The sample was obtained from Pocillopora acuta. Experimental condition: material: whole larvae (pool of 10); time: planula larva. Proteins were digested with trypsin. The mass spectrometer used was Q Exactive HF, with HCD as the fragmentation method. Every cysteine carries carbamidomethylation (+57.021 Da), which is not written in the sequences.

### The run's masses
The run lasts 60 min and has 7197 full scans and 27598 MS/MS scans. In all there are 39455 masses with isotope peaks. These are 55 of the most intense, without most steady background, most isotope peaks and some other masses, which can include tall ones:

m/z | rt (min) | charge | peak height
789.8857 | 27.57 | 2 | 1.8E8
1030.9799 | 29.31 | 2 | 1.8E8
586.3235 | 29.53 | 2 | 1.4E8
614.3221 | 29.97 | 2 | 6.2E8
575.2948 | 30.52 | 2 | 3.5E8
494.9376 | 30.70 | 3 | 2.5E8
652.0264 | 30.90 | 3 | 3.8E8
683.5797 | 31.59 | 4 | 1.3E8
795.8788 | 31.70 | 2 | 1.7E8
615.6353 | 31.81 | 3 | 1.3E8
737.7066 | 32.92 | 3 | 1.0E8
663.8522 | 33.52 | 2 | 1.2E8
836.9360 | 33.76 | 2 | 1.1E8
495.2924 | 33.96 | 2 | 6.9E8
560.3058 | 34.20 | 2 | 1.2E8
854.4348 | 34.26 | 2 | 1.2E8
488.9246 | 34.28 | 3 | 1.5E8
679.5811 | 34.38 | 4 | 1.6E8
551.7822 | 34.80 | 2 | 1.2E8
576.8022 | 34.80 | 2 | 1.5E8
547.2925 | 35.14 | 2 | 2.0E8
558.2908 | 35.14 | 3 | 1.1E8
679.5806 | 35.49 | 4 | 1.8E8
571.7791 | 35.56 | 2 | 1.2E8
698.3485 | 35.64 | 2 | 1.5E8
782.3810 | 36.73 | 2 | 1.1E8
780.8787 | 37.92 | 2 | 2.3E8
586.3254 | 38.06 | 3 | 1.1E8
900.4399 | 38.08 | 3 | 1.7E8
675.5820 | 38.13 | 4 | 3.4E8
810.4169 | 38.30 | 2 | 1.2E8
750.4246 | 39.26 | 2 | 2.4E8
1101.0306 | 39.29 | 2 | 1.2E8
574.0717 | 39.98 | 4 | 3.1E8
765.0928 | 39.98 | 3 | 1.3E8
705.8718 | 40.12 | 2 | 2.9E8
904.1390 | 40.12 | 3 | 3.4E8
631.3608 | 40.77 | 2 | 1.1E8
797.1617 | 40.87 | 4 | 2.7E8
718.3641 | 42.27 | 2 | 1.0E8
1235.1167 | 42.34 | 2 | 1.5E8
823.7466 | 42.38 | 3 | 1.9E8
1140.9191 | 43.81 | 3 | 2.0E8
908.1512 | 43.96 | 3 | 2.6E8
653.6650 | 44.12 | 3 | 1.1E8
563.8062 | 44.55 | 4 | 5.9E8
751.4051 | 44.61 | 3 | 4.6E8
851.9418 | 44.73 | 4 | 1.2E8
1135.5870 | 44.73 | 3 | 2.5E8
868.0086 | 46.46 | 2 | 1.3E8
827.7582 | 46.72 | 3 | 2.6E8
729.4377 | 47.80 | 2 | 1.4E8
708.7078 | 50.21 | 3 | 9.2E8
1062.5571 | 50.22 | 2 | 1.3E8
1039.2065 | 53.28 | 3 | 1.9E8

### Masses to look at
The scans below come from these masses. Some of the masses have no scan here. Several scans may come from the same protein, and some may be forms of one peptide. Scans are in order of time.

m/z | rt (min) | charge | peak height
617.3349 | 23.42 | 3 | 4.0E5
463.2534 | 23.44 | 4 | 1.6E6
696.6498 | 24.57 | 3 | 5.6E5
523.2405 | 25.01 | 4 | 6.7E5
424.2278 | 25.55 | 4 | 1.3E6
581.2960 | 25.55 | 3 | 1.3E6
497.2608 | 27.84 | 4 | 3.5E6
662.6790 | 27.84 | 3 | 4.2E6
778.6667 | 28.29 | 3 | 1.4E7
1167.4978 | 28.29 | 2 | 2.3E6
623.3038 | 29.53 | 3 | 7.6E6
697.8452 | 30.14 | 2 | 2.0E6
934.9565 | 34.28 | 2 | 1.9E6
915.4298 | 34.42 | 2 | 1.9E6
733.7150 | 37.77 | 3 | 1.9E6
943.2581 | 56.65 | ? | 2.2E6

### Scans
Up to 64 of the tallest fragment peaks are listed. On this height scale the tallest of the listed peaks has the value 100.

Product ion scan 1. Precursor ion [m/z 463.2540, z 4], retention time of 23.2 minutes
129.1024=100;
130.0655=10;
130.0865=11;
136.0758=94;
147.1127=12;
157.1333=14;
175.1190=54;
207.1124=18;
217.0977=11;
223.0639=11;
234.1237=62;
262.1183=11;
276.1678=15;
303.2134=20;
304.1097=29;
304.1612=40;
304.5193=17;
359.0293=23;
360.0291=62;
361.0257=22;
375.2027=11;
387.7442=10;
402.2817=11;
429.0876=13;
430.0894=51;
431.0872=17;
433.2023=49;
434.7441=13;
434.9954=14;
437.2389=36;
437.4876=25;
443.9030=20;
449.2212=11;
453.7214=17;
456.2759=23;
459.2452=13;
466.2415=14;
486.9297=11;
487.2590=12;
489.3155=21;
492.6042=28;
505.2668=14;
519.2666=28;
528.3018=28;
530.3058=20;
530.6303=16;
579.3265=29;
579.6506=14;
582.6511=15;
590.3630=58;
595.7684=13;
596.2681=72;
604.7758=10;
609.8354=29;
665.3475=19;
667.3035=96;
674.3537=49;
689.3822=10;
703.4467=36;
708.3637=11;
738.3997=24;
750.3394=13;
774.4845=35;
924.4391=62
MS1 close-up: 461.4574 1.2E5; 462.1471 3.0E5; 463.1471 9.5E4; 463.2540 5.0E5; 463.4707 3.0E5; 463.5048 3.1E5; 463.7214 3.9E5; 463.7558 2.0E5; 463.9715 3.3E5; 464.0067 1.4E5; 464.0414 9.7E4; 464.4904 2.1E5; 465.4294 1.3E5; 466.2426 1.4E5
Best hit: NFLKEYGSHAITSVKR - confident
Source protein: MACPF domain-containing protein (PMEA_00009786, A0AAU9WRJ1, Pocillopora meandrina)
Matched peaks: 136.0758 [imm Y] | 175.1190 [y1+] | 234.1237 [a2+] | 262.1183 [b2+] | 303.2134 [y2+] | 304.5193 [y8+++] | 375.2027 [b3+] | 387.7442 [y7++] | 402.2817 [y3+] | 434.7441 [y15++++] | 434.9954 [y15++++ 13C] | 456.2759 [y8++] | 489.3155 [y4+] | 492.6042 [y13+++] | 528.3018 [y10++] | 579.3265 [y15+++] | 590.3630 [y5+] | 609.8354 [y11++] | 665.3475 [y12-H2O++] | 674.3537 [y12++] | 703.4467 [y6+] | 738.3997 [y13++] | 774.4845 [y7+]
Looks chimeric with: KHEAIETDIM(ox)AYEER/4 at m/z 463.47, with 304.1612 [y2+] | 433.2023 [y3+] | 466.2415 [b4+] | 596.2681 [y4+] | 667.3035 [y5+] | 708.3637 [b6+] | 924.4391 [b8+]

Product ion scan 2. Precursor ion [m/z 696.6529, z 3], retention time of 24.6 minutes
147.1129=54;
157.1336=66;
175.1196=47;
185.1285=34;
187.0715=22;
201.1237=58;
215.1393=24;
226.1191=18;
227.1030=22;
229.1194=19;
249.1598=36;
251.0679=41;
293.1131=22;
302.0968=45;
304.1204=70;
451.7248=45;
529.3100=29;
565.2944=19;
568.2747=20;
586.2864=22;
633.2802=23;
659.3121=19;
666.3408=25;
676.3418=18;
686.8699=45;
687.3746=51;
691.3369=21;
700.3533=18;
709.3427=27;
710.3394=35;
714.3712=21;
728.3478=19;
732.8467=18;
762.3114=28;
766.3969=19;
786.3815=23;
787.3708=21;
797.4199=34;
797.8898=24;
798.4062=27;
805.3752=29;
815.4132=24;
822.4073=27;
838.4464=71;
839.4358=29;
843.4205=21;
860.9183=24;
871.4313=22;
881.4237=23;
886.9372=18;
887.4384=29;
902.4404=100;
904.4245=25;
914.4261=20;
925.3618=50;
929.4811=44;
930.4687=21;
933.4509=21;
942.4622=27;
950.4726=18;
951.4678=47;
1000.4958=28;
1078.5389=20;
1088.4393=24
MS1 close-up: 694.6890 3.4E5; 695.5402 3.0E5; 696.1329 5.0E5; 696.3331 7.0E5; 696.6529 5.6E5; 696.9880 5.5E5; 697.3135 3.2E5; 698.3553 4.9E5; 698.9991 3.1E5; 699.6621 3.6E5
Best hit: SSSSHFEYYANTKEFYK - confident
Source protein: MACPF domain-containing protein (PMEA_00009786, A0AAU9WRJ1, Pocillopora meandrina)
Matched peaks: 147.1129 [y1+] | 568.2747 [y4-H2O+] | 586.2864 [y4+] | 714.3712 [y5+] | 728.3478 [y11++] | 762.3114 [b7+] | 797.4199 [y6-H2O+] | 798.4062 [y6-NH3+] | 925.3618 [b8+] | 929.4811 [y7+] | 1000.4958 [y8+] | 1088.4393 [b9+]

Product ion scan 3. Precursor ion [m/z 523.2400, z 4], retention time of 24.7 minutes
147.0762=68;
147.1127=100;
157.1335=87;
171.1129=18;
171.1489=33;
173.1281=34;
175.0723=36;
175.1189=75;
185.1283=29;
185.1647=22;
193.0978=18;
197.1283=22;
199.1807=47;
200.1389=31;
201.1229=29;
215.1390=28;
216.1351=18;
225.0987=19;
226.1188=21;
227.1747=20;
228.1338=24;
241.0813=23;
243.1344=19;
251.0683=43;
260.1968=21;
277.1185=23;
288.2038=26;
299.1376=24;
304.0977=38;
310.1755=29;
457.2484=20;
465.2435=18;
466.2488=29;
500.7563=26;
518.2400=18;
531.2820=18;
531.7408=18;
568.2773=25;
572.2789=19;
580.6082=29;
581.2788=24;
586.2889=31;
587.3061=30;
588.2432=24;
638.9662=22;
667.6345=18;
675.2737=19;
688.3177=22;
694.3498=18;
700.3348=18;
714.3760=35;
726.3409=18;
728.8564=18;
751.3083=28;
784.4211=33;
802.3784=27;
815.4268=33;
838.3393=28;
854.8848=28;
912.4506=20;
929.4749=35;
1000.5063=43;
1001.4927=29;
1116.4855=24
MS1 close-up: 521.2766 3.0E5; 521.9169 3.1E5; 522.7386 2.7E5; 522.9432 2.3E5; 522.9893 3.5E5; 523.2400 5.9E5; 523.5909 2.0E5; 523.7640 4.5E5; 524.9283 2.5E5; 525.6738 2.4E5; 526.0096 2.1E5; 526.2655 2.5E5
Best hit: SSSSHFEYYANTKEFYK via the M+2 peak - confident
Source protein: MACPF domain-containing protein (PMEA_00009786, A0AAU9WRJ1, Pocillopora meandrina)
Matched peaks: 147.0762 [a2+] | 147.1127 [y1+] | 175.0723 [b2+] | 310.1755 [y2+] | 457.2484 [y3+] | 465.2435 [y7++] | 500.7563 [y8++] | 518.2400 [parent-H2O++++] | 568.2773 [y4-H2O+] | 580.6082 [y13+++] | 586.2889 [y4+] | 667.6345 [y16+++] | 714.3760 [y5+] | 815.4268 [y6+] | 912.4506 [y7-NH3+] | 929.4749 [y7+] | 1000.5063 [y8+]

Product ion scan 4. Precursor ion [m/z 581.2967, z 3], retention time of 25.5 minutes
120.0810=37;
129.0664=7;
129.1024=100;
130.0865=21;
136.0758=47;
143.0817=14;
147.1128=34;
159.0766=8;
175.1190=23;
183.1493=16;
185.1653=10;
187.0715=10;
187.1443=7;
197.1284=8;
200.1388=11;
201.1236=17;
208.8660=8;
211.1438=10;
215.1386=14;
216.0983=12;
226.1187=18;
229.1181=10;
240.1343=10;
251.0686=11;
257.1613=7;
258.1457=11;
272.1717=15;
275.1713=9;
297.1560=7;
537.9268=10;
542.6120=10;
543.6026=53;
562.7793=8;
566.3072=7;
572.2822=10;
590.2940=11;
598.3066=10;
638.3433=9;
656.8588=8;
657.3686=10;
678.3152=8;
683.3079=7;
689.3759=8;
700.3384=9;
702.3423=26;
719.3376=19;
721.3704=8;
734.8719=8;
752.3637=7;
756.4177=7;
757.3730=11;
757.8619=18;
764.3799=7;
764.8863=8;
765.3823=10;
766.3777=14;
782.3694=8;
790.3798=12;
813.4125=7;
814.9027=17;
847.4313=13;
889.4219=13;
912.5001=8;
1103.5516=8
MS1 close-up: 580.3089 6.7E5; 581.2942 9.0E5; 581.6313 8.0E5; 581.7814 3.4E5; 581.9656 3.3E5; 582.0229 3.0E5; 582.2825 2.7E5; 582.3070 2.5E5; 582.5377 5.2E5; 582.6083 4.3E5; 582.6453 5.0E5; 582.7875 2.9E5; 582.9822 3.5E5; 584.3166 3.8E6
Best hit: LPQAQEEVKEWEQK - confident
Source protein: Sorting nexin-2 (PMEA_00021912, A0AAU9VTF4, Pocillopora meandrina)
Matched peaks: 129.1024 [y1-H2O+] | 130.0865 [y1-NH3+] | 147.1128 [y1+] | 183.1493 [a2+] | 211.1438 [b2+] | 257.1613 [y2-H2O+] | 258.1457 [y2-NH3+] | 275.1713 [y2+] | 297.1560 [internal PQA] | 543.6026 [y13+++] | 572.2822 [y4-H2O+] | 590.2940 [y4+] | 702.3423 [y11++] | 719.3376 [y5+] | 757.3730 [y12-H2O++] | 757.8619 [y12-NH3++] | 766.3777 [y12++] | 814.9027 [y13++] | 847.4313 [y6+]

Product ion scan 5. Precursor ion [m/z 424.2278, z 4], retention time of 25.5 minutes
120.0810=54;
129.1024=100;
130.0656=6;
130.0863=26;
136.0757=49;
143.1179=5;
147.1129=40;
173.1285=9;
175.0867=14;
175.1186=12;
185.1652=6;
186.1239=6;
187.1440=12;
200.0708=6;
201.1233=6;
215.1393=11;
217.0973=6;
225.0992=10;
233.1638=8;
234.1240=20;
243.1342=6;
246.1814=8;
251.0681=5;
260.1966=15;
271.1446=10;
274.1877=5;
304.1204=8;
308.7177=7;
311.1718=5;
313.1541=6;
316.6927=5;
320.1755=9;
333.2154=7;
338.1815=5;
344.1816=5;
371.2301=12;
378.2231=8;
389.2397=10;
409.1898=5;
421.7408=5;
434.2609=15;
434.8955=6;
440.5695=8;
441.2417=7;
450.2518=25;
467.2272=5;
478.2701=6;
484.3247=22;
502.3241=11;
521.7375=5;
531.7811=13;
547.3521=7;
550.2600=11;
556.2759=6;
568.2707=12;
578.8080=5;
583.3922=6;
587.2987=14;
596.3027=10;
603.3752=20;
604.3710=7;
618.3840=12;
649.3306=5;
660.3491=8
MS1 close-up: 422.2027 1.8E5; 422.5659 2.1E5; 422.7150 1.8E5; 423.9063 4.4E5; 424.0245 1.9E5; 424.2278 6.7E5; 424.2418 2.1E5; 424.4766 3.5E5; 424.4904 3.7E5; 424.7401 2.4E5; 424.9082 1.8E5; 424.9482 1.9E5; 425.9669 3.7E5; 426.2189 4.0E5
Relative to scan 1, the neutral mass is about 156.10 Da lighter. Moved by the same mass: that scan's y2+ to 147.1129 (y1+ here), y3+ to 246.1814 (y2+ here), y4+ to 333.2154 (y3+ here), y5+ to 434.2609 (y4+ here), y6+ to 547.3521 (y5+ here).
Best hit: NFLKEYGSHAITSVK - confident
Source protein: MACPF domain-containing protein (PMEA_00009786, A0AAU9WRJ1, Pocillopora meandrina)
Matched peaks: 120.0810 [imm F] | 129.1024 [y1-H2O+] | 130.0863 [y1-NH3+] | 136.0757 [imm Y] | 147.1129 [y1+] | 187.1440 [internal IT-CO] | 215.1393 [internal IT] | 225.0992 [internal SH] | 234.1240 [a2+] | 246.1814 [y2+] | 333.2154 [y3+] | 371.2301 [internal LKE] | 378.2231 [y7++] | 421.7408 [y8++] | 434.2609 [y4+] | 440.5695 [y12+++] | 441.2417 [y9-H2O++] | 450.2518 [y9++] | 478.2701 [y13+++] | 531.7811 [y10++] | 547.3521 [y5+] | 587.2987 [y11-H2O++] | 596.3027 [y11++] | 618.3840 [y6+] | 660.3491 [y12++]

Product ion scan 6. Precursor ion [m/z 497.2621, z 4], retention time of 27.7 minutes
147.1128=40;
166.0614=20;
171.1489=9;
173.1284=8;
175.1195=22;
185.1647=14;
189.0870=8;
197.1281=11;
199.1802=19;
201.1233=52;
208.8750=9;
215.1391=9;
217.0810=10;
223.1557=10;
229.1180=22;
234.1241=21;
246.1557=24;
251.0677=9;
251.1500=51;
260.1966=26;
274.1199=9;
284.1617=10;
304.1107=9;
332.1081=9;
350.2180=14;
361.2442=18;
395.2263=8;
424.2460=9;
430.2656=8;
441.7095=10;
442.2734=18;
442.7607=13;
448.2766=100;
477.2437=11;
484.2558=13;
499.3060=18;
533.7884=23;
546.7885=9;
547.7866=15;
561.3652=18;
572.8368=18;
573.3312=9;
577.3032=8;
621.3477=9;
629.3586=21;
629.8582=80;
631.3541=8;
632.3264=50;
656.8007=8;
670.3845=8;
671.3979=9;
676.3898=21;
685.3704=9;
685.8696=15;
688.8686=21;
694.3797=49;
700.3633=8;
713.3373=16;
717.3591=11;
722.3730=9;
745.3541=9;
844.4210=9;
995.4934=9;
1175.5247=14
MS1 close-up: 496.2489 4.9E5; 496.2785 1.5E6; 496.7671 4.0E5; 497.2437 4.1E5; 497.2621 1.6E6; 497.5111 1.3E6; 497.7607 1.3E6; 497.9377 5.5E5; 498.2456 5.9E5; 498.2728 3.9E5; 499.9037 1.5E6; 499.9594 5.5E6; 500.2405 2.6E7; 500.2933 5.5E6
Best hit: IHVDKECLVSEDISTLK - confident
Source protein: MACPF domain-containing protein (PMEA_00009786, A0AAU9WRJ1, Pocillopora meandrina)
Matched peaks: 147.1128 [y1+] | 223.1557 [a2+] | 251.1500 [b2+] | 260.1966 [y2+] | 332.1081 [internal SED] | 350.2180 [b3+] | 361.2442 [y3+] | 430.2656 [y4-H2O+] | 441.7095 [b7++] | 448.2766 [y4+] | 547.7866 [b9++] | 561.3652 [y5+] | 676.3898 [y6+] | 713.3373 [b12++] | 995.4934 [b8+]

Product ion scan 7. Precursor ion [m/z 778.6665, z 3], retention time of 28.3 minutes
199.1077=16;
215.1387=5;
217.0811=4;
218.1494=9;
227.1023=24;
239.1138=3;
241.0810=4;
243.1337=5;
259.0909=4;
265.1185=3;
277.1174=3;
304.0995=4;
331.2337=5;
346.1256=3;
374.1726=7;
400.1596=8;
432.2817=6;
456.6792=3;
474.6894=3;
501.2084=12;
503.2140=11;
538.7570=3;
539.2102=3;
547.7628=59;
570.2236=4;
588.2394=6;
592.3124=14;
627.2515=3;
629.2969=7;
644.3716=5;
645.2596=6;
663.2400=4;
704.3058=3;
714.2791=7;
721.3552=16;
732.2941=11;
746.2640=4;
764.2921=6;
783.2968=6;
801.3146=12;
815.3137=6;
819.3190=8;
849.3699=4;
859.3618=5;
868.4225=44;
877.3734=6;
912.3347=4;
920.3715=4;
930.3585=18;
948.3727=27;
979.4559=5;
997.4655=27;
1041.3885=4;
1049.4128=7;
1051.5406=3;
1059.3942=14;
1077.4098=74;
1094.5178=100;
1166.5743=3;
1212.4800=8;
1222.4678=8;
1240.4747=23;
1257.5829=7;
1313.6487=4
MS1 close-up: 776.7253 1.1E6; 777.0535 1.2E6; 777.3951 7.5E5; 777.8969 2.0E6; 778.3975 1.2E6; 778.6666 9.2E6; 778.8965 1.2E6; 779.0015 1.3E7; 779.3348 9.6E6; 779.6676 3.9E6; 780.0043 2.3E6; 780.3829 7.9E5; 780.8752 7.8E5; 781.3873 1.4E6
Best hit: FDHTSGSSEEYPEFECTLAK - confident
Source protein: MACPF domain-containing protein (PMEA_00009786, A0AAU9WRJ1, Pocillopora meandrina)
Matched peaks: 199.1077 [internal PE-CO] | 215.1387 [internal TL] | 217.0811 [internal SE] | 218.1494 [y2+] | 227.1023 [internal PE] | 239.1138 [internal HT] | 241.0810 [internal EE-H2O] | 259.0909 [internal EE] | 277.1174 [internal EF] | 331.2337 [y3+] | 346.1256 [internal SEE] | 374.1726 [internal PEF] | 400.1596 [b3+] | 432.2817 [y4+] | 474.6894 [b9++] | 501.2084 [b4+] | 503.2140 [internal PEFE] | 538.7570 [y9-H2O++] | 539.2102 [b10++] | 547.7628 [y9++] | 588.2394 [b5+] | 592.3124 [y5+] | 627.2515 [b6-H2O+] | 629.2969 [y10++] | 645.2596 [b6+] | 663.2400 [internal PEFEC] | 714.2791 [b7-H2O+] | 721.3552 [y6+] | 732.2941 [b7+] | 764.2921 [internal PEFECT] | 801.3146 [b8-H2O+] | 819.3190 [b8+] | 868.4225 [y7+] | 920.3715 [a9+] | 930.3585 [b9-H2O+] | 948.3727 [b9+] | 979.4559 [y8-H2O+] | 997.4655 [y8+] | 1049.4128 [a10+] | 1059.3942 [b10-H2O+] | 1077.4098 [b10+] | 1094.5178 [y9+] | 1212.4800 [a11+] | 1222.4678 [b11-H2O+] | 1240.4747 [b11+] | 1257.5829 [y10+]

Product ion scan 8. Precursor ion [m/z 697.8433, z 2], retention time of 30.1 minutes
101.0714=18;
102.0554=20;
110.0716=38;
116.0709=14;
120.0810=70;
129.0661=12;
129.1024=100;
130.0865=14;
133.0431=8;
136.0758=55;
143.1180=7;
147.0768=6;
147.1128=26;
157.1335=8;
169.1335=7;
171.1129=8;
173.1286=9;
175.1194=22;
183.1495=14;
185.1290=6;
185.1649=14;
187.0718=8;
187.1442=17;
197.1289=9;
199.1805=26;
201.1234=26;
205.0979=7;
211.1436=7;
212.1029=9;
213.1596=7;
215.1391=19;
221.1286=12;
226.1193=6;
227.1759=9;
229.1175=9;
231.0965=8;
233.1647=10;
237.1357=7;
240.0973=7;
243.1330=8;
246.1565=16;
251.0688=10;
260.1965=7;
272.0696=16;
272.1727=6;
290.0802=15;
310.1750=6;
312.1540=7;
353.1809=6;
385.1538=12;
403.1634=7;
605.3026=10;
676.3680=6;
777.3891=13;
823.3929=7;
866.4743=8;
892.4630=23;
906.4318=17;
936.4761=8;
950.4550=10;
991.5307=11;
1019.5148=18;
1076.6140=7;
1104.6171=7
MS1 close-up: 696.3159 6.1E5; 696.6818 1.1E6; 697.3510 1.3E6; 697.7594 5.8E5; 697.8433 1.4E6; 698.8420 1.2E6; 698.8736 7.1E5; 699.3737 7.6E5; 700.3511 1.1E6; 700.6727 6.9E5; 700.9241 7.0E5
Best hit: ECLVSEDISTLK via the M+1 peak - leaning
Source protein: MACPF domain-containing protein (PMEA_00009786, A0AAU9WRJ1, Pocillopora meandrina), if the peptide is right
Matched peaks: 102.0554 [a1+] | 129.1024 [y1-H2O+] | 130.0865 [y1-NH3+] | 133.0431 [imm C(cam)] | 147.1128 [y1+] | 260.1965 [y2+] | 272.0696 [b2-H2O+] | 290.0802 [b2+] | 385.1538 [b3-H2O+] | 403.1634 [b3+] | 892.4630 [y8+] | 991.5307 [y9+] | 1104.6171 [y10+]

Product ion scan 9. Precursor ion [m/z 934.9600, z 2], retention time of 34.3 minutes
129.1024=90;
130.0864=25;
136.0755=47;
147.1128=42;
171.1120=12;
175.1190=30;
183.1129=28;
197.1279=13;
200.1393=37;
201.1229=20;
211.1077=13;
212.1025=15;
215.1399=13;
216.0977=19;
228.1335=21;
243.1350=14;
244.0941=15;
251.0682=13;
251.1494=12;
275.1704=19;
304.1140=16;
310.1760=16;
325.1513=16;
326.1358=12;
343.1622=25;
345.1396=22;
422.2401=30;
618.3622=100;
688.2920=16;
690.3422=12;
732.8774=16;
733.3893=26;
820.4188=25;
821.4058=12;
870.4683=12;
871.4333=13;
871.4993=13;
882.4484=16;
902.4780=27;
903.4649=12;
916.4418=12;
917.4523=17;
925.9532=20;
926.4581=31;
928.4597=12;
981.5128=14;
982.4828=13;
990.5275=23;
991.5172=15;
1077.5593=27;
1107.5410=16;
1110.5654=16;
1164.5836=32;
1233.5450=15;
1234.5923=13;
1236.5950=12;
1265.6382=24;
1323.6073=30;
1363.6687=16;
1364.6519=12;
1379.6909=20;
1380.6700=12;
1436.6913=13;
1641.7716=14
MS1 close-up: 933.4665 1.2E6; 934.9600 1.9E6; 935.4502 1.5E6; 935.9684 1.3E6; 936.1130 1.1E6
Best hit: QVDFNTSSGLSDPVFGAK - fairly confident
Source protein: Propionyl-CoA carboxylase alpha chain, mitochondrial (PMEA_00022913, A0AAU9XGP2, Pocillopora meandrina)
Matched peaks: 129.1024 [y1-H2O+] | 130.0864 [y1-NH3+] | 147.1128 [y1+] | 171.1120 [internal GL] | 197.1279 [internal PV] | 200.1393 [a2+] | 201.1229 [y2-NH3+] | 211.1077 [b2-NH3+] | 216.0977 [internal NT] | 228.1335 [b2+] | 275.1704 [y3+] | 325.1513 [b3-H2O+] | 326.1358 [b3-NH3+] | 343.1622 [b3+] | 422.2401 [y4+] | 618.3622 [y6+] | 688.2920 [b6-NH3+] | 690.3422 [y14++] | 733.3893 [y7+] | 820.4188 [y8+] | 925.9532 [parent-H2O++] | 926.4581 [parent-H2O++ 13C] | 990.5275 [y10+] | 1077.5593 [y11+] | 1164.5836 [y12+] | 1233.5450 [b12-H2O+] | 1265.6382 [y13+] | 1379.6909 [y14+] | 1641.7716 [y16+]

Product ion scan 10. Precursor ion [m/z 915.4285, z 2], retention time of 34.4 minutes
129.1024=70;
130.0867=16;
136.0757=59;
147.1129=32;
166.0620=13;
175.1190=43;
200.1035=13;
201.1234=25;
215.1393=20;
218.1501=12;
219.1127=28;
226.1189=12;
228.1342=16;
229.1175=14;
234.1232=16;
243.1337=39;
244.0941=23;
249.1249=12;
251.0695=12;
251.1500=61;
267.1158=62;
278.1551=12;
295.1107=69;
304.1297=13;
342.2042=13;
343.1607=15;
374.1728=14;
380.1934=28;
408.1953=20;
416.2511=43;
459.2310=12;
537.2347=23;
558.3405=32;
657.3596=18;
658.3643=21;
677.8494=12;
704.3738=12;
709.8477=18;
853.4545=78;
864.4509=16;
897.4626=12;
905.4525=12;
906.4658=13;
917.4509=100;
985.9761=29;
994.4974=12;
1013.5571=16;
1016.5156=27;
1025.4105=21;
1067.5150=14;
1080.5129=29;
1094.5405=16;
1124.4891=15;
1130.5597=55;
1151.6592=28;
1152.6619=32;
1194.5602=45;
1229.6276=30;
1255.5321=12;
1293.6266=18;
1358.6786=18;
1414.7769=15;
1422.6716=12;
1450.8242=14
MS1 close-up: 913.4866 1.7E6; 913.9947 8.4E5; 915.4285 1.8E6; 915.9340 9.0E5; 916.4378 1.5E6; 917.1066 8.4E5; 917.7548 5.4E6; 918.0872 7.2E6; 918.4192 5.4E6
Best hit: YMLEVNYPM(ox)DNGIVR - confident
Source protein: Uncharacterized protein (pdam_00012043, A0A3M6THH7, Pocillopora damicornis)
Matched peaks: 136.0757 [imm Y] | 175.1190 [y1+] | 267.1158 [a2+] | 295.1107 [b2+] | 342.2042 [internal LEV] | 343.1607 [internal EVN] | 374.1728 [internal MLE] | 408.1953 [b3+] | 459.2310 [y8++] | 537.2347 [b4+] | 558.3405 [y5+] | 853.4545 [y8-CH4SO+] | 917.4509 [y8+] | 1016.5156 [y9-CH4SO+] | 1080.5129 [y9+] | 1130.5597 [y10-CH4SO+] | 1194.5602 [y10+] | 1229.6276 [y11-CH4SO+] | 1293.6266 [y11+] | 1358.6786 [y12-CH4SO+] | 1422.6716 [y12+]

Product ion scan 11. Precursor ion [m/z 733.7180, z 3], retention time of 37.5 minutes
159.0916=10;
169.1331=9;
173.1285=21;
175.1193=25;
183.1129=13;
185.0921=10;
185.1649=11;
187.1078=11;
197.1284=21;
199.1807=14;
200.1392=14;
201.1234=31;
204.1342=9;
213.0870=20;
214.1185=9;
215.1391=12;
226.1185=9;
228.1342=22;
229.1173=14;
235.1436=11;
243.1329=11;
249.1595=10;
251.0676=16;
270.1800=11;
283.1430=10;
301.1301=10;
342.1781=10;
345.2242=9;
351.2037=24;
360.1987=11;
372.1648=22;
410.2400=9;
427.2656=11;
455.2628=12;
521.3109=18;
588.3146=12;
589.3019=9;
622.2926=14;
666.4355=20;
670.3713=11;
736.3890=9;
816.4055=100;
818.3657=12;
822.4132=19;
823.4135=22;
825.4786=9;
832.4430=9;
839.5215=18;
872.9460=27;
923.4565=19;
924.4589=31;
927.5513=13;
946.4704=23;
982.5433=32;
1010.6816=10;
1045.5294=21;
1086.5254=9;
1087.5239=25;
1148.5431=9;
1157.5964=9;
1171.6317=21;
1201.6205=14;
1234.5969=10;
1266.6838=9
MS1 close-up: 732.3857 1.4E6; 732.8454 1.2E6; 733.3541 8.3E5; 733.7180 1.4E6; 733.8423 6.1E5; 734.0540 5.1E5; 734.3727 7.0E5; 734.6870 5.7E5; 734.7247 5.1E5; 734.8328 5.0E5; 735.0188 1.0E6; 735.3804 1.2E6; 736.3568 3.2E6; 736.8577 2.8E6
Best hit: AGVNIIPGFEGVVKNDEDAVR - confident
Source protein: Propionyl-CoA carboxylase alpha chain, mitochondrial (PMEA_00022913, A0AAU9XGP2, Pocillopora meandrina)
Matched peaks: 175.1193 [y1+] | 200.1392 [a3+] | 228.1342 [b3+] | 342.1781 [b4+] | 345.2242 [y3+] | 427.2656 [a5+] | 455.2628 [b5+] | 816.4055 [y15++] | 818.3657 [y7+] | 872.9460 [y16++] | 1045.5294 [y9+] | 1201.6205 [y11+]

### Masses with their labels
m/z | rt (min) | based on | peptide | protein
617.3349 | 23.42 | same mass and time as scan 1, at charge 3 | NFLKEYGSHAITSVKR | MACPF domain-containing protein (A0AAU9WRJ1)
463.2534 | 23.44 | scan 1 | NFLKEYGSHAITSVKR | MACPF domain-containing protein (A0AAU9WRJ1)
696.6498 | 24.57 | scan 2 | SSSSHFEYYANTKEFYK | MACPF domain-containing protein (A0AAU9WRJ1)
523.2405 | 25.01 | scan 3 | SSSSHFEYYANTKEFYK via the M+2 peak | MACPF domain-containing protein (A0AAU9WRJ1)
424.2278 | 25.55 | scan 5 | NFLKEYGSHAITSVK | MACPF domain-containing protein (A0AAU9WRJ1)
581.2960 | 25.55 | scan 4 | LPQAQEEVKEWEQK | Sorting nexin-2 (A0AAU9VTF4)
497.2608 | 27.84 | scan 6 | IHVDKECLVSEDISTLK | MACPF domain-containing protein (A0AAU9WRJ1)
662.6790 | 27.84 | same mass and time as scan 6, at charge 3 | IHVDKECLVSEDISTLK | MACPF domain-containing protein (A0AAU9WRJ1)
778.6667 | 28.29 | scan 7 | FDHTSGSSEEYPEFECTLAK | MACPF domain-containing protein (A0AAU9WRJ1)
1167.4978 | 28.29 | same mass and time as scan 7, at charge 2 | FDHTSGSSEEYPEFECTLAK | MACPF domain-containing protein (A0AAU9WRJ1)
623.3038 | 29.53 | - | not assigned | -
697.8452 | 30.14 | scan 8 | ECLVSEDISTLK via the M+1 peak (uncertain) | MACPF domain-containing protein (A0AAU9WRJ1), if the peptide is right
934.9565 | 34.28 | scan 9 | QVDFNTSSGLSDPVFGAK | Propionyl-CoA carboxylase alpha chain, mitochondrial (A0AAU9XGP2)
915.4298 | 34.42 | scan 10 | YMLEVNYPM(ox)DNGIVR | Uncharacterized protein (A0A3M6THH7)
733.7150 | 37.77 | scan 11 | AGVNIIPGFEGVVKNDEDAVR | Propionyl-CoA carboxylase alpha chain, mitochondrial (A0AAU9XGP2)
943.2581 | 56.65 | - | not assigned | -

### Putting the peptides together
- Scans 1, 2, 3, 5, 6 and 7: 5 peptides of MACPF domain-containing protein (PMEA_00009786, A0AAU9WRJ1, Pocillopora meandrina). These scans cover residues 67-83, 133-149, 177-192 and 345-364 of its 463 residues. Scan 8 may belong here too.
- Scans 9 and 11: 2 peptides of Propionyl-CoA carboxylase alpha chain, mitochondrial (PMEA_00022913, A0AAU9XGP2, Pocillopora meandrina). These scans cover residues 174-194 and 577-594 of its 720 residues.